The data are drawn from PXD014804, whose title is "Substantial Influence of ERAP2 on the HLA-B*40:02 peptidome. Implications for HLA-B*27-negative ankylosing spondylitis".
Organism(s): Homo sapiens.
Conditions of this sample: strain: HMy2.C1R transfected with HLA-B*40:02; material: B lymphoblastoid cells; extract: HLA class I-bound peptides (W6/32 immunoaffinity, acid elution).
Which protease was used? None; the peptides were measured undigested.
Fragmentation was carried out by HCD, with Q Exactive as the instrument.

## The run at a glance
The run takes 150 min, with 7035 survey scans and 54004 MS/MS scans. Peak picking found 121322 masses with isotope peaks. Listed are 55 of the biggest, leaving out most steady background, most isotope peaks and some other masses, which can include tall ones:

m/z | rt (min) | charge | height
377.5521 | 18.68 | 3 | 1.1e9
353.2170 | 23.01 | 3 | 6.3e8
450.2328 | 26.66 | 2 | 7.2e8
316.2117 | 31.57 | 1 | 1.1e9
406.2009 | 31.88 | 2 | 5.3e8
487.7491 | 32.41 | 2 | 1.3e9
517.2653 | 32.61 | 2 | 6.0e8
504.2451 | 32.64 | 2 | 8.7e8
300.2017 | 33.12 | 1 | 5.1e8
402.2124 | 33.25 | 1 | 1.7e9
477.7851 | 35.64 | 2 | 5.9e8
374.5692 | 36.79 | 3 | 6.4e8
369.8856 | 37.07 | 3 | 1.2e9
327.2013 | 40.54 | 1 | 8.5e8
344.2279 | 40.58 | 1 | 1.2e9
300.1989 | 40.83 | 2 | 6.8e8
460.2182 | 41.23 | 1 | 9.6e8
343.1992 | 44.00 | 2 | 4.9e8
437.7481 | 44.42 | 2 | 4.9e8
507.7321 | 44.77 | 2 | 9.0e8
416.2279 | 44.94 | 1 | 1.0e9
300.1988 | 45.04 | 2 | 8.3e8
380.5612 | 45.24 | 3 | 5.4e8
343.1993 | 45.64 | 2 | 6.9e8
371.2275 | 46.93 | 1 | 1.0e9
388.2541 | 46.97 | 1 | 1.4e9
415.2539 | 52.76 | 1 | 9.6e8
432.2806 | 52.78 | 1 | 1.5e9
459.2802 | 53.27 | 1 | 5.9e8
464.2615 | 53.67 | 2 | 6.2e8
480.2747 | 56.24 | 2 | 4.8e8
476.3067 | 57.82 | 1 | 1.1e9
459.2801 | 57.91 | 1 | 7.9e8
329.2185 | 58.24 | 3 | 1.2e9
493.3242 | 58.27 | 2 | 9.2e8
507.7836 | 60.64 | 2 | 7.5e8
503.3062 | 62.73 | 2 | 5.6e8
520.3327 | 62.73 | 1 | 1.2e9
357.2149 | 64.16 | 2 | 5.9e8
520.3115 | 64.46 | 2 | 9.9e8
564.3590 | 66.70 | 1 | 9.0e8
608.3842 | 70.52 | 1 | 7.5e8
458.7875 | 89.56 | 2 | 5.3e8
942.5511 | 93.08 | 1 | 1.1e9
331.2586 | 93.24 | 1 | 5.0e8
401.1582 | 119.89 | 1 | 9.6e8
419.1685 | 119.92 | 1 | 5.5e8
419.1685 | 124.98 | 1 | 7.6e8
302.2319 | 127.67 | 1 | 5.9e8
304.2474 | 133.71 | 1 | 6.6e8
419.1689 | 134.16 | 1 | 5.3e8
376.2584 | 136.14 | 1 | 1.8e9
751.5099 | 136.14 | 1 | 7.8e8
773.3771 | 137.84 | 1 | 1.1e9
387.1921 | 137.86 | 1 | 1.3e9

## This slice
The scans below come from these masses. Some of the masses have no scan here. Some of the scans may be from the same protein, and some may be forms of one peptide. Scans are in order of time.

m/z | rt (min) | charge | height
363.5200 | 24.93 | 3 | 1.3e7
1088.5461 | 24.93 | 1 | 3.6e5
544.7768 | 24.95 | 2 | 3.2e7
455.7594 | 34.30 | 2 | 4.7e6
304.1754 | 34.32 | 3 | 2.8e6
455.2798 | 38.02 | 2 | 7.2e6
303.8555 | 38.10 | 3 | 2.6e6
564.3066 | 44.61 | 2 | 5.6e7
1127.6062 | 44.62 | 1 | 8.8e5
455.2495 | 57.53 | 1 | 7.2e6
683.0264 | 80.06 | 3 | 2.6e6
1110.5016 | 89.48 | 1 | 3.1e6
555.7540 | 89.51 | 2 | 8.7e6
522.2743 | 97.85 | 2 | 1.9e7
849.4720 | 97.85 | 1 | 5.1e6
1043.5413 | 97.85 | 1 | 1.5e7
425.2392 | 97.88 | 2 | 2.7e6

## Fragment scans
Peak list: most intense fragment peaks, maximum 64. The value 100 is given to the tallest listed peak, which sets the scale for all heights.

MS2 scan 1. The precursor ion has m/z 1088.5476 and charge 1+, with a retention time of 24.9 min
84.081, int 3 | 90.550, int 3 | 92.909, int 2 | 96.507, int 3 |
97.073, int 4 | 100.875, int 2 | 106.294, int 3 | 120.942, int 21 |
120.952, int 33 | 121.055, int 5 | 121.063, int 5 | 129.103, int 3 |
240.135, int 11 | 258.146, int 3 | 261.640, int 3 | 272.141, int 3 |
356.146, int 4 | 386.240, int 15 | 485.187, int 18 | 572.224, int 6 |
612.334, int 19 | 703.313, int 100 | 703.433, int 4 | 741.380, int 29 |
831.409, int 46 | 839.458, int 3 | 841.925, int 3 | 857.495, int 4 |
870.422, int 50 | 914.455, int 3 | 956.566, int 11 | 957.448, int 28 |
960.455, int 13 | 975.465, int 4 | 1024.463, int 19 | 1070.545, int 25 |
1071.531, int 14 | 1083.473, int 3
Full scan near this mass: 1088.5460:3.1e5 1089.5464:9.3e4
Rank 1: KEKPEEESL (confidence 99%)
Peak assignments:
84.081, int 3 "immonium K-17" | 90.550, int 3 "n/a" | 92.909, int 2 "n/a" | 96.507, int 3 "n/a" |
97.073, int 4 "n/a" | 100.875, int 2 "n/a" | 106.294, int 3 "n/a" | 120.942, int 21 "n/a" |
120.952, int 33 "n/a" | 121.055, int 5 "n/a" | 121.063, int 5 "n/a" | 129.103, int 3 "n/a" |
240.135, int 11 "n/a" | 258.146, int 3 "b2" | 261.640, int 3 "n/a" | 272.141, int 3 "n/a" |
356.146, int 4 "internal-PEE" | 386.240, int 15 "b3" | 485.187, int 18 "internal-PEEE" | 572.224, int 6 "internal-PEEES" |
612.334, int 19 "b5" | 703.313, int 100 "y6" | 703.433, int 4 "n/a" | 741.380, int 29 "b6" |
831.409, int 46 "y7" | 839.458, int 3 "n/a" | 841.925, int 3 "n/a" | 857.495, int 4 "n/a" |
870.422, int 50 "b7" | 914.455, int 3 "n/a" | 956.566, int 11 "n/a" | 957.448, int 28 "b8" |
960.455, int 13 "y8" | 975.465, int 4 "n/a" | 1024.463, int 19 "n/a" | 1070.545, int 25 "precursor-18" |
1071.531, int 14 "precursor-17" | 1083.473, int 3 "n/a"

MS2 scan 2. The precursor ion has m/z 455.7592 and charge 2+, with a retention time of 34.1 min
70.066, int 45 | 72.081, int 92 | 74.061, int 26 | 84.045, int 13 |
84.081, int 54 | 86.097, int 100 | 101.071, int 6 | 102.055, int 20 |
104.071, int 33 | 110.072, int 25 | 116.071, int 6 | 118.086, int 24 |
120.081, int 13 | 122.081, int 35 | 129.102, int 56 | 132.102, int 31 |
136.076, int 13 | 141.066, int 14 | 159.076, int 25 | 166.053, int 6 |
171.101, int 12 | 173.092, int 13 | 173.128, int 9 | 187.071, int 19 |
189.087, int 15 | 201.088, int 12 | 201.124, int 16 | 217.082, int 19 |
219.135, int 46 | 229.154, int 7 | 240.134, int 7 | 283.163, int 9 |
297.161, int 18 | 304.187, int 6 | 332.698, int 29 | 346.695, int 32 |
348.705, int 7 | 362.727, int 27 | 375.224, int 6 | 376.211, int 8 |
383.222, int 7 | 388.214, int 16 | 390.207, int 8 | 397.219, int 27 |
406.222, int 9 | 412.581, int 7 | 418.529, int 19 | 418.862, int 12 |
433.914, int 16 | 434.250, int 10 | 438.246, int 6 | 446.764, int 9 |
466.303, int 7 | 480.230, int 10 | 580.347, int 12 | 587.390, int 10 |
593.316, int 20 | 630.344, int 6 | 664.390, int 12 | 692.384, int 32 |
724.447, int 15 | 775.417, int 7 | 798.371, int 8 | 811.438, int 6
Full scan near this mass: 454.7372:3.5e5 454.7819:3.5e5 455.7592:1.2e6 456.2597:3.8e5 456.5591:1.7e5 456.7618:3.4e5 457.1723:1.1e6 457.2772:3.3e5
Rank 1: GEHRLVTV (confidence 99%)
Peak assignments:
70.066, int 45 "n/a" | 72.081, int 92 "immonium V" | 74.061, int 26 "immonium T" | 84.045, int 13 "immonium E-18" |
84.081, int 54 "n/a" | 86.097, int 100 "immonium L/I" | 101.071, int 6 "n/a" | 102.055, int 20 "immonium E" |
104.071, int 33 "n/a" | 110.072, int 25 "immonium H" | 116.071, int 6 "n/a" | 118.086, int 24 "y1" |
120.081, int 13 "n/a" | 122.081, int 35 "n/a" | 129.102, int 56 "n/a" | 132.102, int 31 "n/a" |
136.076, int 13 "n/a" | 141.066, int 14 "n/a" | 159.076, int 25 "a2" | 166.053, int 6 "n/a" |
171.101, int 12 "n/a" | 173.092, int 13 "n/a" | 173.128, int 9 "n/a" | 187.071, int 19 "b2" |
189.087, int 15 "n/a" | 201.088, int 12 "n/a" | 201.124, int 16 "y2-18" | 217.082, int 19 "n/a" |
219.135, int 46 "y2" | 229.154, int 7 "n/a" | 240.134, int 7 "n/a" | 283.163, int 9 "n/a" |
297.161, int 18 "b5(2+)" | 304.187, int 6 "n/a" | 332.698, int 29 "n/a" | 346.695, int 32 "b6(2+)" |
348.705, int 7 "n/a" | 362.727, int 27 "y6(2+)" | 375.224, int 6 "n/a" | 376.211, int 8 "n/a" |
383.222, int 7 "n/a" | 388.214, int 16 "b7-18(2+)" | 390.207, int 8 "n/a" | 397.219, int 27 "b7(2+)" |
406.222, int 9 "n/a" | 412.581, int 7 "n/a" | 418.529, int 19 "n/a" | 418.862, int 12 "n/a" |
433.914, int 16 "n/a" | 434.250, int 10 "n/a" | 438.246, int 6 "n/a" | 446.764, int 9 "n/a" |
466.303, int 7 "n/a" | 480.230, int 10 "b4" | 580.347, int 12 "n/a" | 587.390, int 10 "y5" |
593.316, int 20 "b5" | 630.344, int 6 "n/a" | 664.390, int 12 "a6" | 692.384, int 32 "b6" |
724.447, int 15 "y6" | 775.417, int 7 "b7-18" | 798.371, int 8 "n/a" | 811.438, int 6 "n/a"

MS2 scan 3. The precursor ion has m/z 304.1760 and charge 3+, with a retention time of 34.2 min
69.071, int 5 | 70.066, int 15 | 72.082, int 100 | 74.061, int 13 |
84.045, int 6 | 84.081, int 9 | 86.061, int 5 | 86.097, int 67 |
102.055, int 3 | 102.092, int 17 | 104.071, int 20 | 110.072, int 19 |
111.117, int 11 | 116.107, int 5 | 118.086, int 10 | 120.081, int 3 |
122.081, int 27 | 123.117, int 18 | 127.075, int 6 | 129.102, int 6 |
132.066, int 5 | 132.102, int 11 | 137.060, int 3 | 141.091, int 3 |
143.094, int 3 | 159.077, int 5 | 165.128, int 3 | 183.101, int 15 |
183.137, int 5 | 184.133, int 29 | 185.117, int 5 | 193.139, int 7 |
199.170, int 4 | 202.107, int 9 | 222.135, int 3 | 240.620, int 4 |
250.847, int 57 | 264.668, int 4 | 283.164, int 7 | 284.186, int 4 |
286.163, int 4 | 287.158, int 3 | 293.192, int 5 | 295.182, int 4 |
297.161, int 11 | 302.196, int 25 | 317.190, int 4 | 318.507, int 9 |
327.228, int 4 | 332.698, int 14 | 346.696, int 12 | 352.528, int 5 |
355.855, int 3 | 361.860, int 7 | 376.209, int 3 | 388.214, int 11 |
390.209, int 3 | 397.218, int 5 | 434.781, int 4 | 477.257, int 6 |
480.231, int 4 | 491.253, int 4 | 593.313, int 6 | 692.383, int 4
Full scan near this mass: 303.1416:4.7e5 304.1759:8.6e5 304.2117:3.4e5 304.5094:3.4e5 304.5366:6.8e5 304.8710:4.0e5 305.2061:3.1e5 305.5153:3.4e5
The same neutral mass as scan 2, in a different charge state and at about the same time. Shared peaks include that scan's b4, b5, b5(2+), b6, b6(2+), b7(2+) and y1.
Rank 1: GEHRLVTV (confidence 85%)
Peak assignments:
69.071, int 5 "n/a" | 70.066, int 15 "n/a" | 72.082, int 100 "immonium V" | 74.061, int 13 "immonium T" |
84.045, int 6 "immonium E-18" | 84.081, int 9 "n/a" | 86.061, int 5 "n/a" | 86.097, int 67 "immonium L/I" |
102.055, int 3 "immonium E" | 102.092, int 17 "n/a" | 104.071, int 20 "n/a" | 110.072, int 19 "immonium H" |
111.117, int 11 "n/a" | 116.107, int 5 "n/a" | 118.086, int 10 "y1" | 120.081, int 3 "n/a" |
122.081, int 27 "n/a" | 123.117, int 18 "n/a" | 127.075, int 6 "n/a" | 129.102, int 6 "n/a" |
132.066, int 5 "n/a" | 132.102, int 11 "n/a" | 137.060, int 3 "n/a" | 141.091, int 3 "n/a" |
143.094, int 3 "n/a" | 159.077, int 5 "a2" | 165.128, int 3 "n/a" | 183.101, int 15 "n/a" |
183.137, int 5 "n/a" | 184.133, int 29 "n/a" | 185.117, int 5 "n/a" | 193.139, int 7 "n/a" |
199.170, int 4 "n/a" | 202.107, int 9 "n/a" | 222.135, int 3 "n/a" | 240.620, int 4 "b4(2+)" |
250.847, int 57 "n/a" | 264.668, int 4 "n/a" | 283.164, int 7 "n/a" | 284.186, int 4 "n/a" |
286.163, int 4 "n/a" | 287.158, int 3 "n/a" | 293.192, int 5 "n/a" | 295.182, int 4 "n/a" |
297.161, int 11 "b5(2+)" | 302.196, int 25 "n/a" | 317.190, int 4 "n/a" | 318.507, int 9 "n/a" |
327.228, int 4 "n/a" | 332.698, int 14 "n/a" | 346.696, int 12 "b6(2+)" | 352.528, int 5 "n/a" |
355.855, int 3 "n/a" | 361.860, int 7 "n/a" | 376.209, int 3 "n/a" | 388.214, int 11 "b7-18(2+)" |
390.209, int 3 "n/a" | 397.218, int 5 "b7(2+)" | 434.781, int 4 "n/a" | 477.257, int 6 "n/a" |
480.231, int 4 "b4" | 491.253, int 4 "n/a" | 593.313, int 6 "b5" | 692.383, int 4 "b6"

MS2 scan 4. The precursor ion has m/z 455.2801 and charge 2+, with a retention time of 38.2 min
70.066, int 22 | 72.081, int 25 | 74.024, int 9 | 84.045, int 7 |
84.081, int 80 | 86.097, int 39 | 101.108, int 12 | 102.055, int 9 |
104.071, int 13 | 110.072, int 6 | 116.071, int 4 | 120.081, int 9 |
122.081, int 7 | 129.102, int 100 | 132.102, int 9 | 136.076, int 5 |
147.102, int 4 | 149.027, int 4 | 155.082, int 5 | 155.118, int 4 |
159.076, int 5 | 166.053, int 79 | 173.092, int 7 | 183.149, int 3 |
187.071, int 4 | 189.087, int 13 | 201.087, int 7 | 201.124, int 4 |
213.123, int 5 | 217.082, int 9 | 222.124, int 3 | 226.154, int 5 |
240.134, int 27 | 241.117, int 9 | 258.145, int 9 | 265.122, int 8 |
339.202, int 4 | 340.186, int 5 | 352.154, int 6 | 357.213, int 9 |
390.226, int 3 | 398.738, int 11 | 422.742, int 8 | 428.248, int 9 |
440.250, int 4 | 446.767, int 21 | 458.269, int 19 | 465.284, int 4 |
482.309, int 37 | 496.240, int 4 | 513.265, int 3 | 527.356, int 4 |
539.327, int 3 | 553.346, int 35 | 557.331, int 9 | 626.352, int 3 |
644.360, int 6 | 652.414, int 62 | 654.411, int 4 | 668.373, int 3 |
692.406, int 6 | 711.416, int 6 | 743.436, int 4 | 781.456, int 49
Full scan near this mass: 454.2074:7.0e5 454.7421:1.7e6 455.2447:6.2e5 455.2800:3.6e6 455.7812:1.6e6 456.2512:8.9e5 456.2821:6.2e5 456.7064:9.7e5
Rank 1: KEVAPPRL (confidence 99%)
Peak assignments:
70.066, int 22 "immonium P" | 72.081, int 25 "immonium V" | 74.024, int 9 "n/a" | 84.045, int 7 "immonium E-18" |
84.081, int 80 "immonium K-17" | 86.097, int 39 "immonium L/I" | 101.108, int 12 "a1" | 102.055, int 9 "immonium E" |
104.071, int 13 "n/a" | 110.072, int 6 "n/a" | 116.071, int 4 "n/a" | 120.081, int 9 "n/a" |
122.081, int 7 "n/a" | 129.102, int 100 "n/a" | 132.102, int 9 "y1" | 136.076, int 5 "n/a" |
147.102, int 4 "n/a" | 149.027, int 4 "n/a" | 155.082, int 5 "n/a" | 155.118, int 4 "n/a" |
159.076, int 5 "n/a" | 166.053, int 79 "n/a" | 173.092, int 7 "n/a" | 183.149, int 3 "n/a" |
187.071, int 4 "n/a" | 189.087, int 13 "n/a" | 201.087, int 7 "n/a" | 201.124, int 4 "n/a" |
213.123, int 5 "n/a" | 217.082, int 9 "n/a" | 222.124, int 3 "n/a" | 226.154, int 5 "n/a" |
240.134, int 27 "b2-18" | 241.117, int 9 "b2-17" | 258.145, int 9 "b2" | 265.122, int 8 "n/a" |
339.202, int 4 "b3-18" | 340.186, int 5 "b3-17" | 352.154, int 6 "n/a" | 357.213, int 9 "b3" |
390.226, int 3 "n/a" | 398.738, int 11 "n/a" | 422.742, int 8 "n/a" | 428.248, int 9 "b4" |
440.250, int 4 "n/a" | 446.767, int 21 "precursor-17(2+)" | 458.269, int 19 "n/a" | 465.284, int 4 "y4-17" |
482.309, int 37 "y4" | 496.240, int 4 "n/a" | 513.265, int 3 "n/a" | 527.356, int 4 "n/a" |
539.327, int 3 "n/a" | 553.346, int 35 "y5" | 557.331, int 9 "n/a" | 626.352, int 3 "n/a" |
644.360, int 6 "n/a" | 652.414, int 62 "y6" | 654.411, int 4 "n/a" | 668.373, int 3 "n/a" |
692.406, int 6 "n/a" | 711.416, int 6 "n/a" | 743.436, int 4 "n/a" | 781.456, int 49 "y7"

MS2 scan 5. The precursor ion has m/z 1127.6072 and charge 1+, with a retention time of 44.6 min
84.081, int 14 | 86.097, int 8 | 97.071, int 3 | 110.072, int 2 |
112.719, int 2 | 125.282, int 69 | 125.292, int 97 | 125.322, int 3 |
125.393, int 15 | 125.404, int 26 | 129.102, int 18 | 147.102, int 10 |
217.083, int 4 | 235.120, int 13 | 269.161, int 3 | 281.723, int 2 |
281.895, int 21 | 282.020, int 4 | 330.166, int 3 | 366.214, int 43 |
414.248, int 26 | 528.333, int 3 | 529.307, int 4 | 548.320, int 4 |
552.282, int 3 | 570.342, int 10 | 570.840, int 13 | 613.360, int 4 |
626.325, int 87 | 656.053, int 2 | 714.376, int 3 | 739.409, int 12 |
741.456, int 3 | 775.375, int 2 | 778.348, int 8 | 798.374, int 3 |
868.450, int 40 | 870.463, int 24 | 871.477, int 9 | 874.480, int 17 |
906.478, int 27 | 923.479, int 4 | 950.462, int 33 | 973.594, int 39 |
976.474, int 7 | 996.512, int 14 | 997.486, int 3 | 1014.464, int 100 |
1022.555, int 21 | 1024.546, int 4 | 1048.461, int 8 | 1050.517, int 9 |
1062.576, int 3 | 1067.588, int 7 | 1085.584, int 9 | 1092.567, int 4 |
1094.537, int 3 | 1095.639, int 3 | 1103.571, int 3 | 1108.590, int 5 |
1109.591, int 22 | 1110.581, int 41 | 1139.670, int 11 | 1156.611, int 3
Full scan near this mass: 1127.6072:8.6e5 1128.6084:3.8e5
Rank 1: KERPDLEQL (confidence 99%)
Peak assignments:
84.081, int 14 "immonium K-17" | 86.097, int 8 "immonium L/I" | 97.071, int 3 "n/a" | 110.072, int 2 "n/a" |
112.719, int 2 "n/a" | 125.282, int 69 "n/a" | 125.292, int 97 "n/a" | 125.322, int 3 "n/a" |
125.393, int 15 "n/a" | 125.404, int 26 "n/a" | 129.102, int 18 "n/a" | 147.102, int 10 "n/a" |
217.083, int 4 "n/a" | 235.120, int 13 "n/a" | 269.161, int 3 "n/a" | 281.723, int 2 "n/a" |
281.895, int 21 "n/a" | 282.020, int 4 "n/a" | 330.166, int 3 "n/a" | 366.214, int 43 "n/a" |
414.248, int 26 "b3" | 528.333, int 3 "n/a" | 529.307, int 4 "n/a" | 548.320, int 4 "n/a" |
552.282, int 3 "n/a" | 570.342, int 10 "n/a" | 570.840, int 13 "n/a" | 613.360, int 4 "n/a" |
626.325, int 87 "b5" | 656.053, int 2 "n/a" | 714.376, int 3 "y6" | 739.409, int 12 "b6" |
741.456, int 3 "n/a" | 775.375, int 2 "n/a" | 778.348, int 8 "n/a" | 798.374, int 3 "n/a" |
868.450, int 40 "b7" | 870.463, int 24 "y7" | 871.477, int 9 "n/a" | 874.480, int 17 "n/a" |
906.478, int 27 "n/a" | 923.479, int 4 "n/a" | 950.462, int 33 "n/a" | 973.594, int 39 "n/a" |
976.474, int 7 "n/a" | 996.512, int 14 "b8" | 997.486, int 3 "n/a" | 1014.464, int 100 "n/a" |
1022.555, int 21 "n/a" | 1024.546, int 4 "n/a" | 1048.461, int 8 "n/a" | 1050.517, int 9 "n/a" |
1062.576, int 3 "n/a" | 1067.588, int 7 "n/a" | 1085.584, int 9 "n/a" | 1092.567, int 4 "n/a" |
1094.537, int 3 "n/a" | 1095.639, int 3 "n/a" | 1103.571, int 3 "n/a" | 1108.590, int 5 "n/a" |
1109.591, int 22 "precursor-18" | 1110.581, int 41 "precursor-17" | 1139.670, int 11 "n/a" | 1156.611, int 3 "n/a"

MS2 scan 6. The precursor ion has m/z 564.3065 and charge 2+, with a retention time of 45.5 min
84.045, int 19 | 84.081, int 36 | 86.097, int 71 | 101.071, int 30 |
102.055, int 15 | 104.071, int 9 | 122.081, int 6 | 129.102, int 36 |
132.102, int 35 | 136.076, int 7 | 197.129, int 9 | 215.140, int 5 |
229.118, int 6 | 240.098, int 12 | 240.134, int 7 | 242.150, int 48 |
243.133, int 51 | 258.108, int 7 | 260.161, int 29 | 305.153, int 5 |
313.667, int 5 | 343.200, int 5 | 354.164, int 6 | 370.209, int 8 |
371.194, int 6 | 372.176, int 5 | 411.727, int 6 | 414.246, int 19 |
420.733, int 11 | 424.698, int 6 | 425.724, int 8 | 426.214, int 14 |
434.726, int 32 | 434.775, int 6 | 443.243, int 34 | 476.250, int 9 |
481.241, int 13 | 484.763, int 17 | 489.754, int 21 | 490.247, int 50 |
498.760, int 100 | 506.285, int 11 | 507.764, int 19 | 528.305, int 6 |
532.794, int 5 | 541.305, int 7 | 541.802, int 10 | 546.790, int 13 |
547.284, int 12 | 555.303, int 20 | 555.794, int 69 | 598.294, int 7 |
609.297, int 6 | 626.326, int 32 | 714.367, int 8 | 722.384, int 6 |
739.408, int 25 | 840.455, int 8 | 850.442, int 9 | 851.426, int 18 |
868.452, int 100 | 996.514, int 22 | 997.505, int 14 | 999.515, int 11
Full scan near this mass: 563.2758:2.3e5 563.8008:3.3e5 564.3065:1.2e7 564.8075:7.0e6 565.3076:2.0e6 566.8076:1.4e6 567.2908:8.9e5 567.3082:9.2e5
The same neutral mass as scan 5, in a different charge state. Recurring here: that scan's b3, b5, b6, b7, b8 and y6.
Rank 1: KERPDLEQL (confidence 99%)
Peak assignments:
84.045, int 19 "immonium E-18" | 84.081, int 36 "immonium K-17" | 86.097, int 71 "immonium L/I" | 101.071, int 30 "immonium Q" |
102.055, int 15 "immonium E" | 104.071, int 9 "n/a" | 122.081, int 6 "n/a" | 129.102, int 36 "n/a" |
132.102, int 35 "y1" | 136.076, int 7 "n/a" | 197.129, int 9 "n/a" | 215.140, int 5 "n/a" |
229.118, int 6 "internal-DL" | 240.098, int 12 "internal-EQ-18" | 240.134, int 7 "b2-18" | 242.150, int 48 "y2-18" |
243.133, int 51 "y2-17" | 258.108, int 7 "internal-EQ" | 260.161, int 29 "y2" | 305.153, int 5 "b5-17(2+)" |
313.667, int 5 "b5(2+)" | 343.200, int 5 "n/a" | 354.164, int 6 "n/a" | 370.209, int 8 "b6(2+)" |
371.194, int 6 "y3-18" | 372.176, int 5 "y3-17" | 411.727, int 6 "n/a" | 414.246, int 19 "b3" |
420.733, int 11 "n/a" | 424.698, int 6 "n/a" | 425.724, int 8 "b7-18(2+)" | 426.214, int 14 "b7-17(2+)" |
434.726, int 32 "b7(2+)" | 434.775, int 6 "n/a" | 443.243, int 34 "n/a" | 476.250, int 9 "n/a" |
481.241, int 13 "n/a" | 484.763, int 17 "n/a" | 489.754, int 21 "b8-18(2+)" | 490.247, int 50 "b8-17(2+)" |
498.760, int 100 "b8(2+)" | 506.285, int 11 "n/a" | 507.764, int 19 "n/a" | 528.305, int 6 "n/a" |
532.794, int 5 "n/a" | 541.305, int 7 "n/a" | 541.802, int 10 "n/a" | 546.790, int 13 "n/a" |
547.284, int 12 "n/a" | 555.303, int 20 "precursor-18(2+)" | 555.794, int 69 "precursor-17(2+)" | 598.294, int 7 "n/a" |
609.297, int 6 "b5-17" | 626.326, int 32 "b5" | 714.367, int 8 "y6" | 722.384, int 6 "b6-17" |
739.408, int 25 "b6" | 840.455, int 8 "a7" | 850.442, int 9 "b7-18" | 851.426, int 18 "b7-17" |
868.452, int 100 "b7" | 996.514, int 22 "b8" | 997.505, int 14 "n/a" | 999.515, int 11 "y8"

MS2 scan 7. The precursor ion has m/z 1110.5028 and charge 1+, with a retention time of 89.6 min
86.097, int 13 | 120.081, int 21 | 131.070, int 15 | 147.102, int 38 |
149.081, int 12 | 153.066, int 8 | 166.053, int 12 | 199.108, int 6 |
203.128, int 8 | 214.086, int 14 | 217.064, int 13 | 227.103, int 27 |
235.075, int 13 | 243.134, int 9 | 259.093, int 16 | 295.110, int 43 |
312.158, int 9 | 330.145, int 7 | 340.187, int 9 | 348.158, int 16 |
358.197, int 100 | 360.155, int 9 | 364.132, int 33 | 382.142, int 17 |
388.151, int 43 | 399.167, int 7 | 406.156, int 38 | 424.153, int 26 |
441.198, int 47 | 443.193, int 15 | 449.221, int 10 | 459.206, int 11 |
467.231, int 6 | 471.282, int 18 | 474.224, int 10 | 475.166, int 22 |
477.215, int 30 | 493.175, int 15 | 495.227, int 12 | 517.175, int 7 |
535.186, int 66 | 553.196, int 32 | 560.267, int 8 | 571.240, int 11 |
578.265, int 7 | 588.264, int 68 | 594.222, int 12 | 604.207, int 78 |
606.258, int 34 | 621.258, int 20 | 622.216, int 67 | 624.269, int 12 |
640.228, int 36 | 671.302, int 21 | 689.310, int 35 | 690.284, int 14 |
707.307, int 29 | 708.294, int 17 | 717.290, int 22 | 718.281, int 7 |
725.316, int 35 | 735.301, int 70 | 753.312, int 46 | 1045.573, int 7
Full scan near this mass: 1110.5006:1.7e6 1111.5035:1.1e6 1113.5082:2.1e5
Rank 1: EEFM(ox)SLPEL (confidence 99%)
Peak assignments:
86.097, int 13 "immonium L/I" | 120.081, int 21 "immonium F" | 131.070, int 15 "n/a" | 147.102, int 38 "n/a" |
149.081, int 12 "n/a" | 153.066, int 8 "n/a" | 166.053, int 12 "n/a" | 199.108, int 6 "n/a" |
203.128, int 8 "n/a" | 214.086, int 14 "n/a" | 217.064, int 13 "n/a" | 227.103, int 27 "n/a" |
235.075, int 13 "n/a" | 243.134, int 9 "y2-18" | 259.093, int 16 "b2" | 295.110, int 43 "n/a" |
312.158, int 9 "n/a" | 330.145, int 7 "internal-M(ox)SL-18" | 340.187, int 9 "y3-18" | 348.158, int 16 "internal-M(ox)SL" |
358.197, int 100 "y3" | 360.155, int 9 "n/a" | 364.132, int 33 "internal-FM(ox)S-18" | 382.142, int 17 "internal-FM(ox)S" |
388.151, int 43 "n/a" | 399.167, int 7 "n/a" | 406.156, int 38 "b3" | 424.153, int 26 "internal-EFM(ox)" |
441.198, int 47 "n/a" | 443.193, int 15 "n/a" | 449.221, int 10 "n/a" | 459.206, int 11 "n/a" |
467.231, int 6 "n/a" | 471.282, int 18 "y4" | 474.224, int 10 "n/a" | 475.166, int 22 "n/a" |
477.215, int 30 "n/a" | 493.175, int 15 "n/a" | 495.227, int 12 "internal-FM(ox)SL" | 517.175, int 7 "n/a" |
535.186, int 66 "b4-18" | 553.196, int 32 "b4" | 560.267, int 8 "n/a" | 571.240, int 11 "n/a" |
578.265, int 7 "n/a" | 588.264, int 68 "n/a" | 594.222, int 12 "n/a" | 604.207, int 78 "n/a" |
606.258, int 34 "n/a" | 621.258, int 20 "n/a" | 622.216, int 67 "b5-18" | 624.269, int 12 "n/a" |
640.228, int 36 "b5" | 671.302, int 21 "n/a" | 689.310, int 35 "b6-64" | 690.284, int 14 "n/a" |
707.307, int 29 "n/a" | 708.294, int 17 "n/a" | 717.290, int 22 "n/a" | 718.281, int 7 "n/a" |
725.316, int 35 "a6" | 735.301, int 70 "b6-18" | 753.312, int 46 "b6" | 1045.573, int 7 "n/a"

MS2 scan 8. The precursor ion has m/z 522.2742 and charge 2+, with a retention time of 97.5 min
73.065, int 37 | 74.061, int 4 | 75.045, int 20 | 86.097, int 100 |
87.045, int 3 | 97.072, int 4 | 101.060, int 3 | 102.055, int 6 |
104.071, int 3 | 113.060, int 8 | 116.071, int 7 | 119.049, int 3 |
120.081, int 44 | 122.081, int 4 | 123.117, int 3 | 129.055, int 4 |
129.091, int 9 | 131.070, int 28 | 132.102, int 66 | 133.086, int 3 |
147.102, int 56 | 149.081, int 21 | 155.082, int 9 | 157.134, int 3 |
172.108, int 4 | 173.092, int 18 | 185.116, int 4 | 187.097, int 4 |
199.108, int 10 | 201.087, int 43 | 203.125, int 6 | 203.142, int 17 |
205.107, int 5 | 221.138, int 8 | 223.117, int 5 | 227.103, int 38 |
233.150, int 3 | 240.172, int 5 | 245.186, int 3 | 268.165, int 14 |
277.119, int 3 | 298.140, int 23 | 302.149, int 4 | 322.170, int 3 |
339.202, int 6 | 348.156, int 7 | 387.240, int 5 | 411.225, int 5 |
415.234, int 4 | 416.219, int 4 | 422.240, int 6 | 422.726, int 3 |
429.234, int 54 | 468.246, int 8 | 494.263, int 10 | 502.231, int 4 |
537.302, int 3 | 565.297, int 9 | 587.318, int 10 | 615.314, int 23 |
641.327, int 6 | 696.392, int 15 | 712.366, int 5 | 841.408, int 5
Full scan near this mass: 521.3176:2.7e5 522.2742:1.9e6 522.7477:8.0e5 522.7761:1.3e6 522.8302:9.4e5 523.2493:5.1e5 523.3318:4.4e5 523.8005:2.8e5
Rank 1: AEFPGLPEAL (confidence 99%)
Peak assignments:
73.065, int 37 "n/a" | 74.061, int 4 "n/a" | 75.045, int 20 "n/a" | 86.097, int 100 "immonium L/I" |
87.045, int 3 "n/a" | 97.072, int 4 "n/a" | 101.060, int 3 "n/a" | 102.055, int 6 "immonium E" |
104.071, int 3 "n/a" | 113.060, int 8 "n/a" | 116.071, int 7 "n/a" | 119.049, int 3 "n/a" |
120.081, int 44 "immonium F" | 122.081, int 4 "n/a" | 123.117, int 3 "n/a" | 129.055, int 4 "n/a" |
129.091, int 9 "n/a" | 131.070, int 28 "n/a" | 132.102, int 66 "y1" | 133.086, int 3 "n/a" |
147.102, int 56 "n/a" | 149.081, int 21 "n/a" | 155.082, int 9 "internal-PG" | 157.134, int 3 "n/a" |
172.108, int 4 "n/a" | 173.092, int 18 "a2" | 185.116, int 4 "n/a" | 187.097, int 4 "n/a" |
199.108, int 10 "internal-PE-28" | 201.087, int 43 "b2" | 203.125, int 6 "n/a" | 203.142, int 17 "n/a" |
205.107, int 5 "n/a" | 221.138, int 8 "n/a" | 223.117, int 5 "n/a" | 227.103, int 38 "internal-PE" |
233.150, int 3 "n/a" | 240.172, int 5 "n/a" | 245.186, int 3 "n/a" | 268.165, int 14 "internal-PGL" |
277.119, int 3 "internal-EF" | 298.140, int 23 "internal-PEA" | 302.149, int 4 "internal-FPG" | 322.170, int 3 "n/a" |
339.202, int 6 "n/a" | 348.156, int 7 "b3" | 387.240, int 5 "n/a" | 411.225, int 5 "y4-18" |
415.234, int 4 "internal-FPGL" | 416.219, int 4 "n/a" | 422.240, int 6 "n/a" | 422.726, int 3 "n/a" |
429.234, int 54 "y4" | 468.246, int 8 "n/a" | 494.263, int 10 "internal-PGLPE" | 502.231, int 4 "b5" |
537.302, int 3 "n/a" | 565.297, int 9 "internal-PGLPEA" | 587.318, int 10 "a6" | 615.314, int 23 "b6" |
641.327, int 6 "n/a" | 696.392, int 15 "y7" | 712.366, int 5 "b7" | 841.408, int 5 "b8"

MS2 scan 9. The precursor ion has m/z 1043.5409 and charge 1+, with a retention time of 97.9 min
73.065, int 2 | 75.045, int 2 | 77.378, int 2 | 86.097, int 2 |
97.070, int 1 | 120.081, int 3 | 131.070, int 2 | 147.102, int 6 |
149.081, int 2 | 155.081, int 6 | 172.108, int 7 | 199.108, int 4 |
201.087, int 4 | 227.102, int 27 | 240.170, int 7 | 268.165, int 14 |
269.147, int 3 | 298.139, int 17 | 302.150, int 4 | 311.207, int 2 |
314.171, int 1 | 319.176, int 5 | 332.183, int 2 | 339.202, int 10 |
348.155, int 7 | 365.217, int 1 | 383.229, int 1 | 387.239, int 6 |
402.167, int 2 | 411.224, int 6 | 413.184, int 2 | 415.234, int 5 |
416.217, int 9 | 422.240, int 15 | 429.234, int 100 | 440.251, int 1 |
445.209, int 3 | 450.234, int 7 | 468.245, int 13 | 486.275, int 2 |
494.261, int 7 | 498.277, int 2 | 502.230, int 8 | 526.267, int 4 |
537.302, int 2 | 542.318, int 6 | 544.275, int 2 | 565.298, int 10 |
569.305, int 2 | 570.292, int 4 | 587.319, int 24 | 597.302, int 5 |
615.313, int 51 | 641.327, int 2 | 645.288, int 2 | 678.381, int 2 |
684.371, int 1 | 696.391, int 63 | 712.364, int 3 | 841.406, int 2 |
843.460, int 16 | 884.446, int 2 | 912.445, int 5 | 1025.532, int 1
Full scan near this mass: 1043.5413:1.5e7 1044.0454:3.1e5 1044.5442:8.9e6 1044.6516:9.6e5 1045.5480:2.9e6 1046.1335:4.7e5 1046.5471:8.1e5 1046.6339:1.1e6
Same neutral mass as scan 8, at another charge and at about the same time. Recurring here: scan 8's b2, b3, b5, b6, b7, b8, y4 and y7.
Rank 1: AEFPGLPEAL (confidence 99%)
Peak assignments:
73.065, int 2 "n/a" | 75.045, int 2 "n/a" | 77.378, int 2 "n/a" | 86.097, int 2 "immonium L/I" |
97.070, int 1 "n/a" | 120.081, int 3 "immonium F" | 131.070, int 2 "n/a" | 147.102, int 6 "n/a" |
149.081, int 2 "n/a" | 155.081, int 6 "internal-PG" | 172.108, int 7 "n/a" | 199.108, int 4 "internal-PE-28" |
201.087, int 4 "b2" | 227.102, int 27 "internal-PE" | 240.170, int 7 "n/a" | 268.165, int 14 "internal-PGL" |
269.147, int 3 "n/a" | 298.139, int 17 "internal-PEA" | 302.150, int 4 "internal-FPG" | 311.207, int 2 "n/a" |
314.171, int 1 "y3-18" | 319.176, int 5 "n/a" | 332.183, int 2 "y3" | 339.202, int 10 "n/a" |
348.155, int 7 "b3" | 365.217, int 1 "internal-PGLP" | 383.229, int 1 "n/a" | 387.239, int 6 "n/a" |
402.167, int 2 "n/a" | 411.224, int 6 "y4-18" | 413.184, int 2 "n/a" | 415.234, int 5 "internal-FPGL" |
416.217, int 9 "n/a" | 422.240, int 15 "n/a" | 429.234, int 100 "y4" | 440.251, int 1 "n/a" |
445.209, int 3 "b4" | 450.234, int 7 "n/a" | 468.245, int 13 "n/a" | 486.275, int 2 "n/a" |
494.261, int 7 "internal-PGLPE" | 498.277, int 2 "n/a" | 502.230, int 8 "b5" | 526.267, int 4 "n/a" |
537.302, int 2 "n/a" | 542.318, int 6 "y5" | 544.275, int 2 "n/a" | 565.298, int 10 "internal-PGLPEA" |
569.305, int 2 "n/a" | 570.292, int 4 "n/a" | 587.319, int 24 "a6" | 597.302, int 5 "b6-18" |
615.313, int 51 "b6" | 641.327, int 2 "n/a" | 645.288, int 2 "n/a" | 678.381, int 2 "y7-18" |
684.371, int 1 "a7" | 696.391, int 63 "y7" | 712.364, int 3 "b7" | 841.406, int 2 "b8" |
843.460, int 16 "y8" | 884.446, int 2 "a9" | 912.445, int 5 "b9" | 1025.532, int 1 "precursor-18"

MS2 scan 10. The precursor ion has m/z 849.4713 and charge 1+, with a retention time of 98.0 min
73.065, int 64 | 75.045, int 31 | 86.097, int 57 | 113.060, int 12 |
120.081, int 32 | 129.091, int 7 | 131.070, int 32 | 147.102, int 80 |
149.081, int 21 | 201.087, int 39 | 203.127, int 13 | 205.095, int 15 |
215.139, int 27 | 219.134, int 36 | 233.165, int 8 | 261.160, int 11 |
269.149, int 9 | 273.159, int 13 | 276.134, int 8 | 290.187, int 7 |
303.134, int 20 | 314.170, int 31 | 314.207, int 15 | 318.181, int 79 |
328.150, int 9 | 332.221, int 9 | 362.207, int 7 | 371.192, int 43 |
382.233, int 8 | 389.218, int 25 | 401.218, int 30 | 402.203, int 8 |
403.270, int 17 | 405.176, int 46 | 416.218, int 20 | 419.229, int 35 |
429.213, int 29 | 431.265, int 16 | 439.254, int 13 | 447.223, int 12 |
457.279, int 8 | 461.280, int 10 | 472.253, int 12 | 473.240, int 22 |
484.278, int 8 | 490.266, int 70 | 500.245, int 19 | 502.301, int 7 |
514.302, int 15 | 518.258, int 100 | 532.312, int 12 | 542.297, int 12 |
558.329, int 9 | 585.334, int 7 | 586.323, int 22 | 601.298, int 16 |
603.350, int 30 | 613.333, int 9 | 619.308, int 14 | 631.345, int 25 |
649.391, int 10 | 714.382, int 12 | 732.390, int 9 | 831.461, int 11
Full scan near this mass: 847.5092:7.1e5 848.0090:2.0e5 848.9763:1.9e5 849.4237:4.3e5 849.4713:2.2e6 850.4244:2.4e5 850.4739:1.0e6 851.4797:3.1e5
Rank 1: AEIGFLTV (confidence 99%)
Peak assignments:
73.065, int 64 "n/a" | 75.045, int 31 "n/a" | 86.097, int 57 "immonium L/I" | 113.060, int 12 "n/a" |
120.081, int 32 "immonium F" | 129.091, int 7 "n/a" | 131.070, int 32 "n/a" | 147.102, int 80 "n/a" |
149.081, int 21 "n/a" | 201.087, int 39 "b2" | 203.127, int 13 "n/a" | 205.095, int 15 "n/a" |
215.139, int 27 "n/a" | 219.134, int 36 "y2" | 233.165, int 8 "n/a" | 261.160, int 11 "n/a" |
269.149, int 9 "n/a" | 273.159, int 13 "n/a" | 276.134, int 8 "n/a" | 290.187, int 7 "n/a" |
303.134, int 20 "n/a" | 314.170, int 31 "b3" | 314.207, int 15 "y3-18" | 318.181, int 79 "internal-IGF" |
328.150, int 9 "n/a" | 332.221, int 9 "y3" | 362.207, int 7 "internal-FLT" | 371.192, int 43 "b4" |
382.233, int 8 "n/a" | 389.218, int 25 "n/a" | 401.218, int 30 "n/a" | 402.203, int 8 "n/a" |
403.270, int 17 "n/a" | 405.176, int 46 "n/a" | 416.218, int 20 "n/a" | 419.229, int 35 "internal-GFLT" |
429.213, int 29 "n/a" | 431.265, int 16 "internal-IGFL" | 439.254, int 13 "n/a" | 447.223, int 12 "internal-EIGF" |
457.279, int 8 "n/a" | 461.280, int 10 "y4-18" | 472.253, int 12 "n/a" | 473.240, int 22 "n/a" |
484.278, int 8 "n/a" | 490.266, int 70 "a5" | 500.245, int 19 "b5-18" | 502.301, int 7 "n/a" |
514.302, int 15 "n/a" | 518.258, int 100 "b5" | 532.312, int 12 "n/a" | 542.297, int 12 "n/a" |
558.329, int 9 "n/a" | 585.334, int 7 "n/a" | 586.323, int 22 "n/a" | 601.298, int 16 "n/a" |
603.350, int 30 "a6" | 613.333, int 9 "b6-18" | 619.308, int 14 "n/a" | 631.345, int 25 "b6" |
649.391, int 10 "y6" | 714.382, int 12 "b7-18" | 732.390, int 9 "b7" | 831.461, int 11 "precursor-18"

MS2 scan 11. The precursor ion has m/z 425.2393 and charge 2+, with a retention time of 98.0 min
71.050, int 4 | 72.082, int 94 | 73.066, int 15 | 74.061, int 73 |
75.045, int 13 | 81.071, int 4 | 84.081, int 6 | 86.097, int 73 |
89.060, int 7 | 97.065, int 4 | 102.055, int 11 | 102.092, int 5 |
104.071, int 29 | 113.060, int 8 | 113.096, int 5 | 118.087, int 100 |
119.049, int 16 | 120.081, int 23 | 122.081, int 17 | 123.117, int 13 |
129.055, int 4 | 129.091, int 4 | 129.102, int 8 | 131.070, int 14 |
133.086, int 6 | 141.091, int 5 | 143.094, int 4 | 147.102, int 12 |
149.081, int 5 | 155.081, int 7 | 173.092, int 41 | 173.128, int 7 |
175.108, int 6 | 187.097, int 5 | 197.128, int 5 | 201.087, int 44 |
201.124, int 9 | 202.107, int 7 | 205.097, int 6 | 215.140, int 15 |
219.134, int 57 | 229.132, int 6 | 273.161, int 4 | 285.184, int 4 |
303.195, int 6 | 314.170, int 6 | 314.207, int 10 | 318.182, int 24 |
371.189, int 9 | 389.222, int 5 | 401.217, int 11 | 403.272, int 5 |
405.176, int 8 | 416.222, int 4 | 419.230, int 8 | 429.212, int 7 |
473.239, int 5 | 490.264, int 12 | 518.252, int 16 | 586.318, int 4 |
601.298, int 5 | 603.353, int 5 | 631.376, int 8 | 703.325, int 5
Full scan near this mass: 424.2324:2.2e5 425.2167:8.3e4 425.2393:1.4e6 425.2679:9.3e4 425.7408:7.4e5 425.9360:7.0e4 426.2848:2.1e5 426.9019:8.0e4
Same neutral mass as scan 10, in a different charge state and at about the same time. Shared peaks include scan 10's b2, b3, b4, b5 and y2.
Rank 1: AEIGFLTV (confidence 99%)
Peak assignments:
71.050, int 4 "n/a" | 72.082, int 94 "immonium V" | 73.066, int 15 "n/a" | 74.061, int 73 "immonium T" |
75.045, int 13 "n/a" | 81.071, int 4 "n/a" | 84.081, int 6 "n/a" | 86.097, int 73 "immonium L/I" |
89.060, int 7 "n/a" | 97.065, int 4 "n/a" | 102.055, int 11 "immonium E" | 102.092, int 5 "n/a" |
104.071, int 29 "n/a" | 113.060, int 8 "n/a" | 113.096, int 5 "n/a" | 118.087, int 100 "y1" |
119.049, int 16 "n/a" | 120.081, int 23 "immonium F" | 122.081, int 17 "n/a" | 123.117, int 13 "n/a" |
129.055, int 4 "n/a" | 129.091, int 4 "n/a" | 129.102, int 8 "n/a" | 131.070, int 14 "n/a" |
133.086, int 6 "n/a" | 141.091, int 5 "n/a" | 143.094, int 4 "n/a" | 147.102, int 12 "n/a" |
149.081, int 5 "n/a" | 155.081, int 7 "n/a" | 173.092, int 41 "a2" | 173.128, int 7 "n/a" |
175.108, int 6 "n/a" | 187.097, int 5 "n/a" | 197.128, int 5 "internal-LT-18" | 201.087, int 44 "b2" |
201.124, int 9 "y2-18" | 202.107, int 7 "n/a" | 205.097, int 6 "internal-GF" | 215.140, int 15 "internal-LT" |
219.134, int 57 "y2" | 229.132, int 6 "n/a" | 273.161, int 4 "n/a" | 285.184, int 4 "n/a" |
303.195, int 6 "n/a" | 314.170, int 6 "b3" | 314.207, int 10 "y3-18" | 318.182, int 24 "internal-IGF" |
371.189, int 9 "b4" | 389.222, int 5 "n/a" | 401.217, int 11 "n/a" | 403.272, int 5 "n/a" |
405.176, int 8 "n/a" | 416.222, int 4 "n/a" | 419.230, int 8 "internal-GFLT" | 429.212, int 7 "n/a" |
473.239, int 5 "n/a" | 490.264, int 12 "a5" | 518.252, int 16 "b5" | 586.318, int 4 "n/a" |
601.298, int 5 "n/a" | 603.353, int 5 "n/a" | 631.376, int 8 "y6-18" | 703.325, int 5 "n/a"

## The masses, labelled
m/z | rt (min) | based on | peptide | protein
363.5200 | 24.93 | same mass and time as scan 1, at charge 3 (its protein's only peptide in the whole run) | KEKPEEESL | SEC16A (rests on one peptide)
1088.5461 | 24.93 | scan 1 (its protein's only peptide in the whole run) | KEKPEEESL | SEC16A (rests on one peptide)
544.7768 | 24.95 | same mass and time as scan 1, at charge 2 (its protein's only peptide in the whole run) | KEKPEEESL | SEC16A (rests on one peptide)
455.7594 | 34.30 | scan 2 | GEHRLVTV | JAK3
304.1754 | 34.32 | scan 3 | GEHRLVTV | JAK3
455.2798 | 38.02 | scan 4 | KEVAPPRL | JAK3
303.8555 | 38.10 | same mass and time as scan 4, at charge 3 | KEVAPPRL | JAK3
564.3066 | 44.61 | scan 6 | KERPDLEQL | DNAH17
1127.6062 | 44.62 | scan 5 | KERPDLEQL | DNAH17
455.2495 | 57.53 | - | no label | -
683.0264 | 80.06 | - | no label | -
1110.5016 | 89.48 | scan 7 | EEFM(ox)SLPEL | PPP3R1 (or a close relative)
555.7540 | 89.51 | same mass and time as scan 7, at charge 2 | EEFM(ox)SLPEL | PPP3R1 (or a close relative)
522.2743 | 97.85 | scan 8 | AEFPGLPEAL | JAK3
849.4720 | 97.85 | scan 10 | AEIGFLTV | DNAH17
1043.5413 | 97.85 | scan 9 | AEFPGLPEAL | JAK3
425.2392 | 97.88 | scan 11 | AEIGFLTV | DNAH17

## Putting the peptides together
- Scans 2, 3, 4, 8 and 9: 3 peptides of Tyrosine-protein kinase JAK3 (JAK3, P52333). These scans cover residues 313-320, 330-339 and 361-368 of its 1124 residues.
- Scans 5, 6, 10 and 11: 2 peptides of Dynein axonemal heavy chain 17 (DNAH17, Q9UFH2). These scans cover residues 3569-3577 and 4159-4166 of its 4462 residues.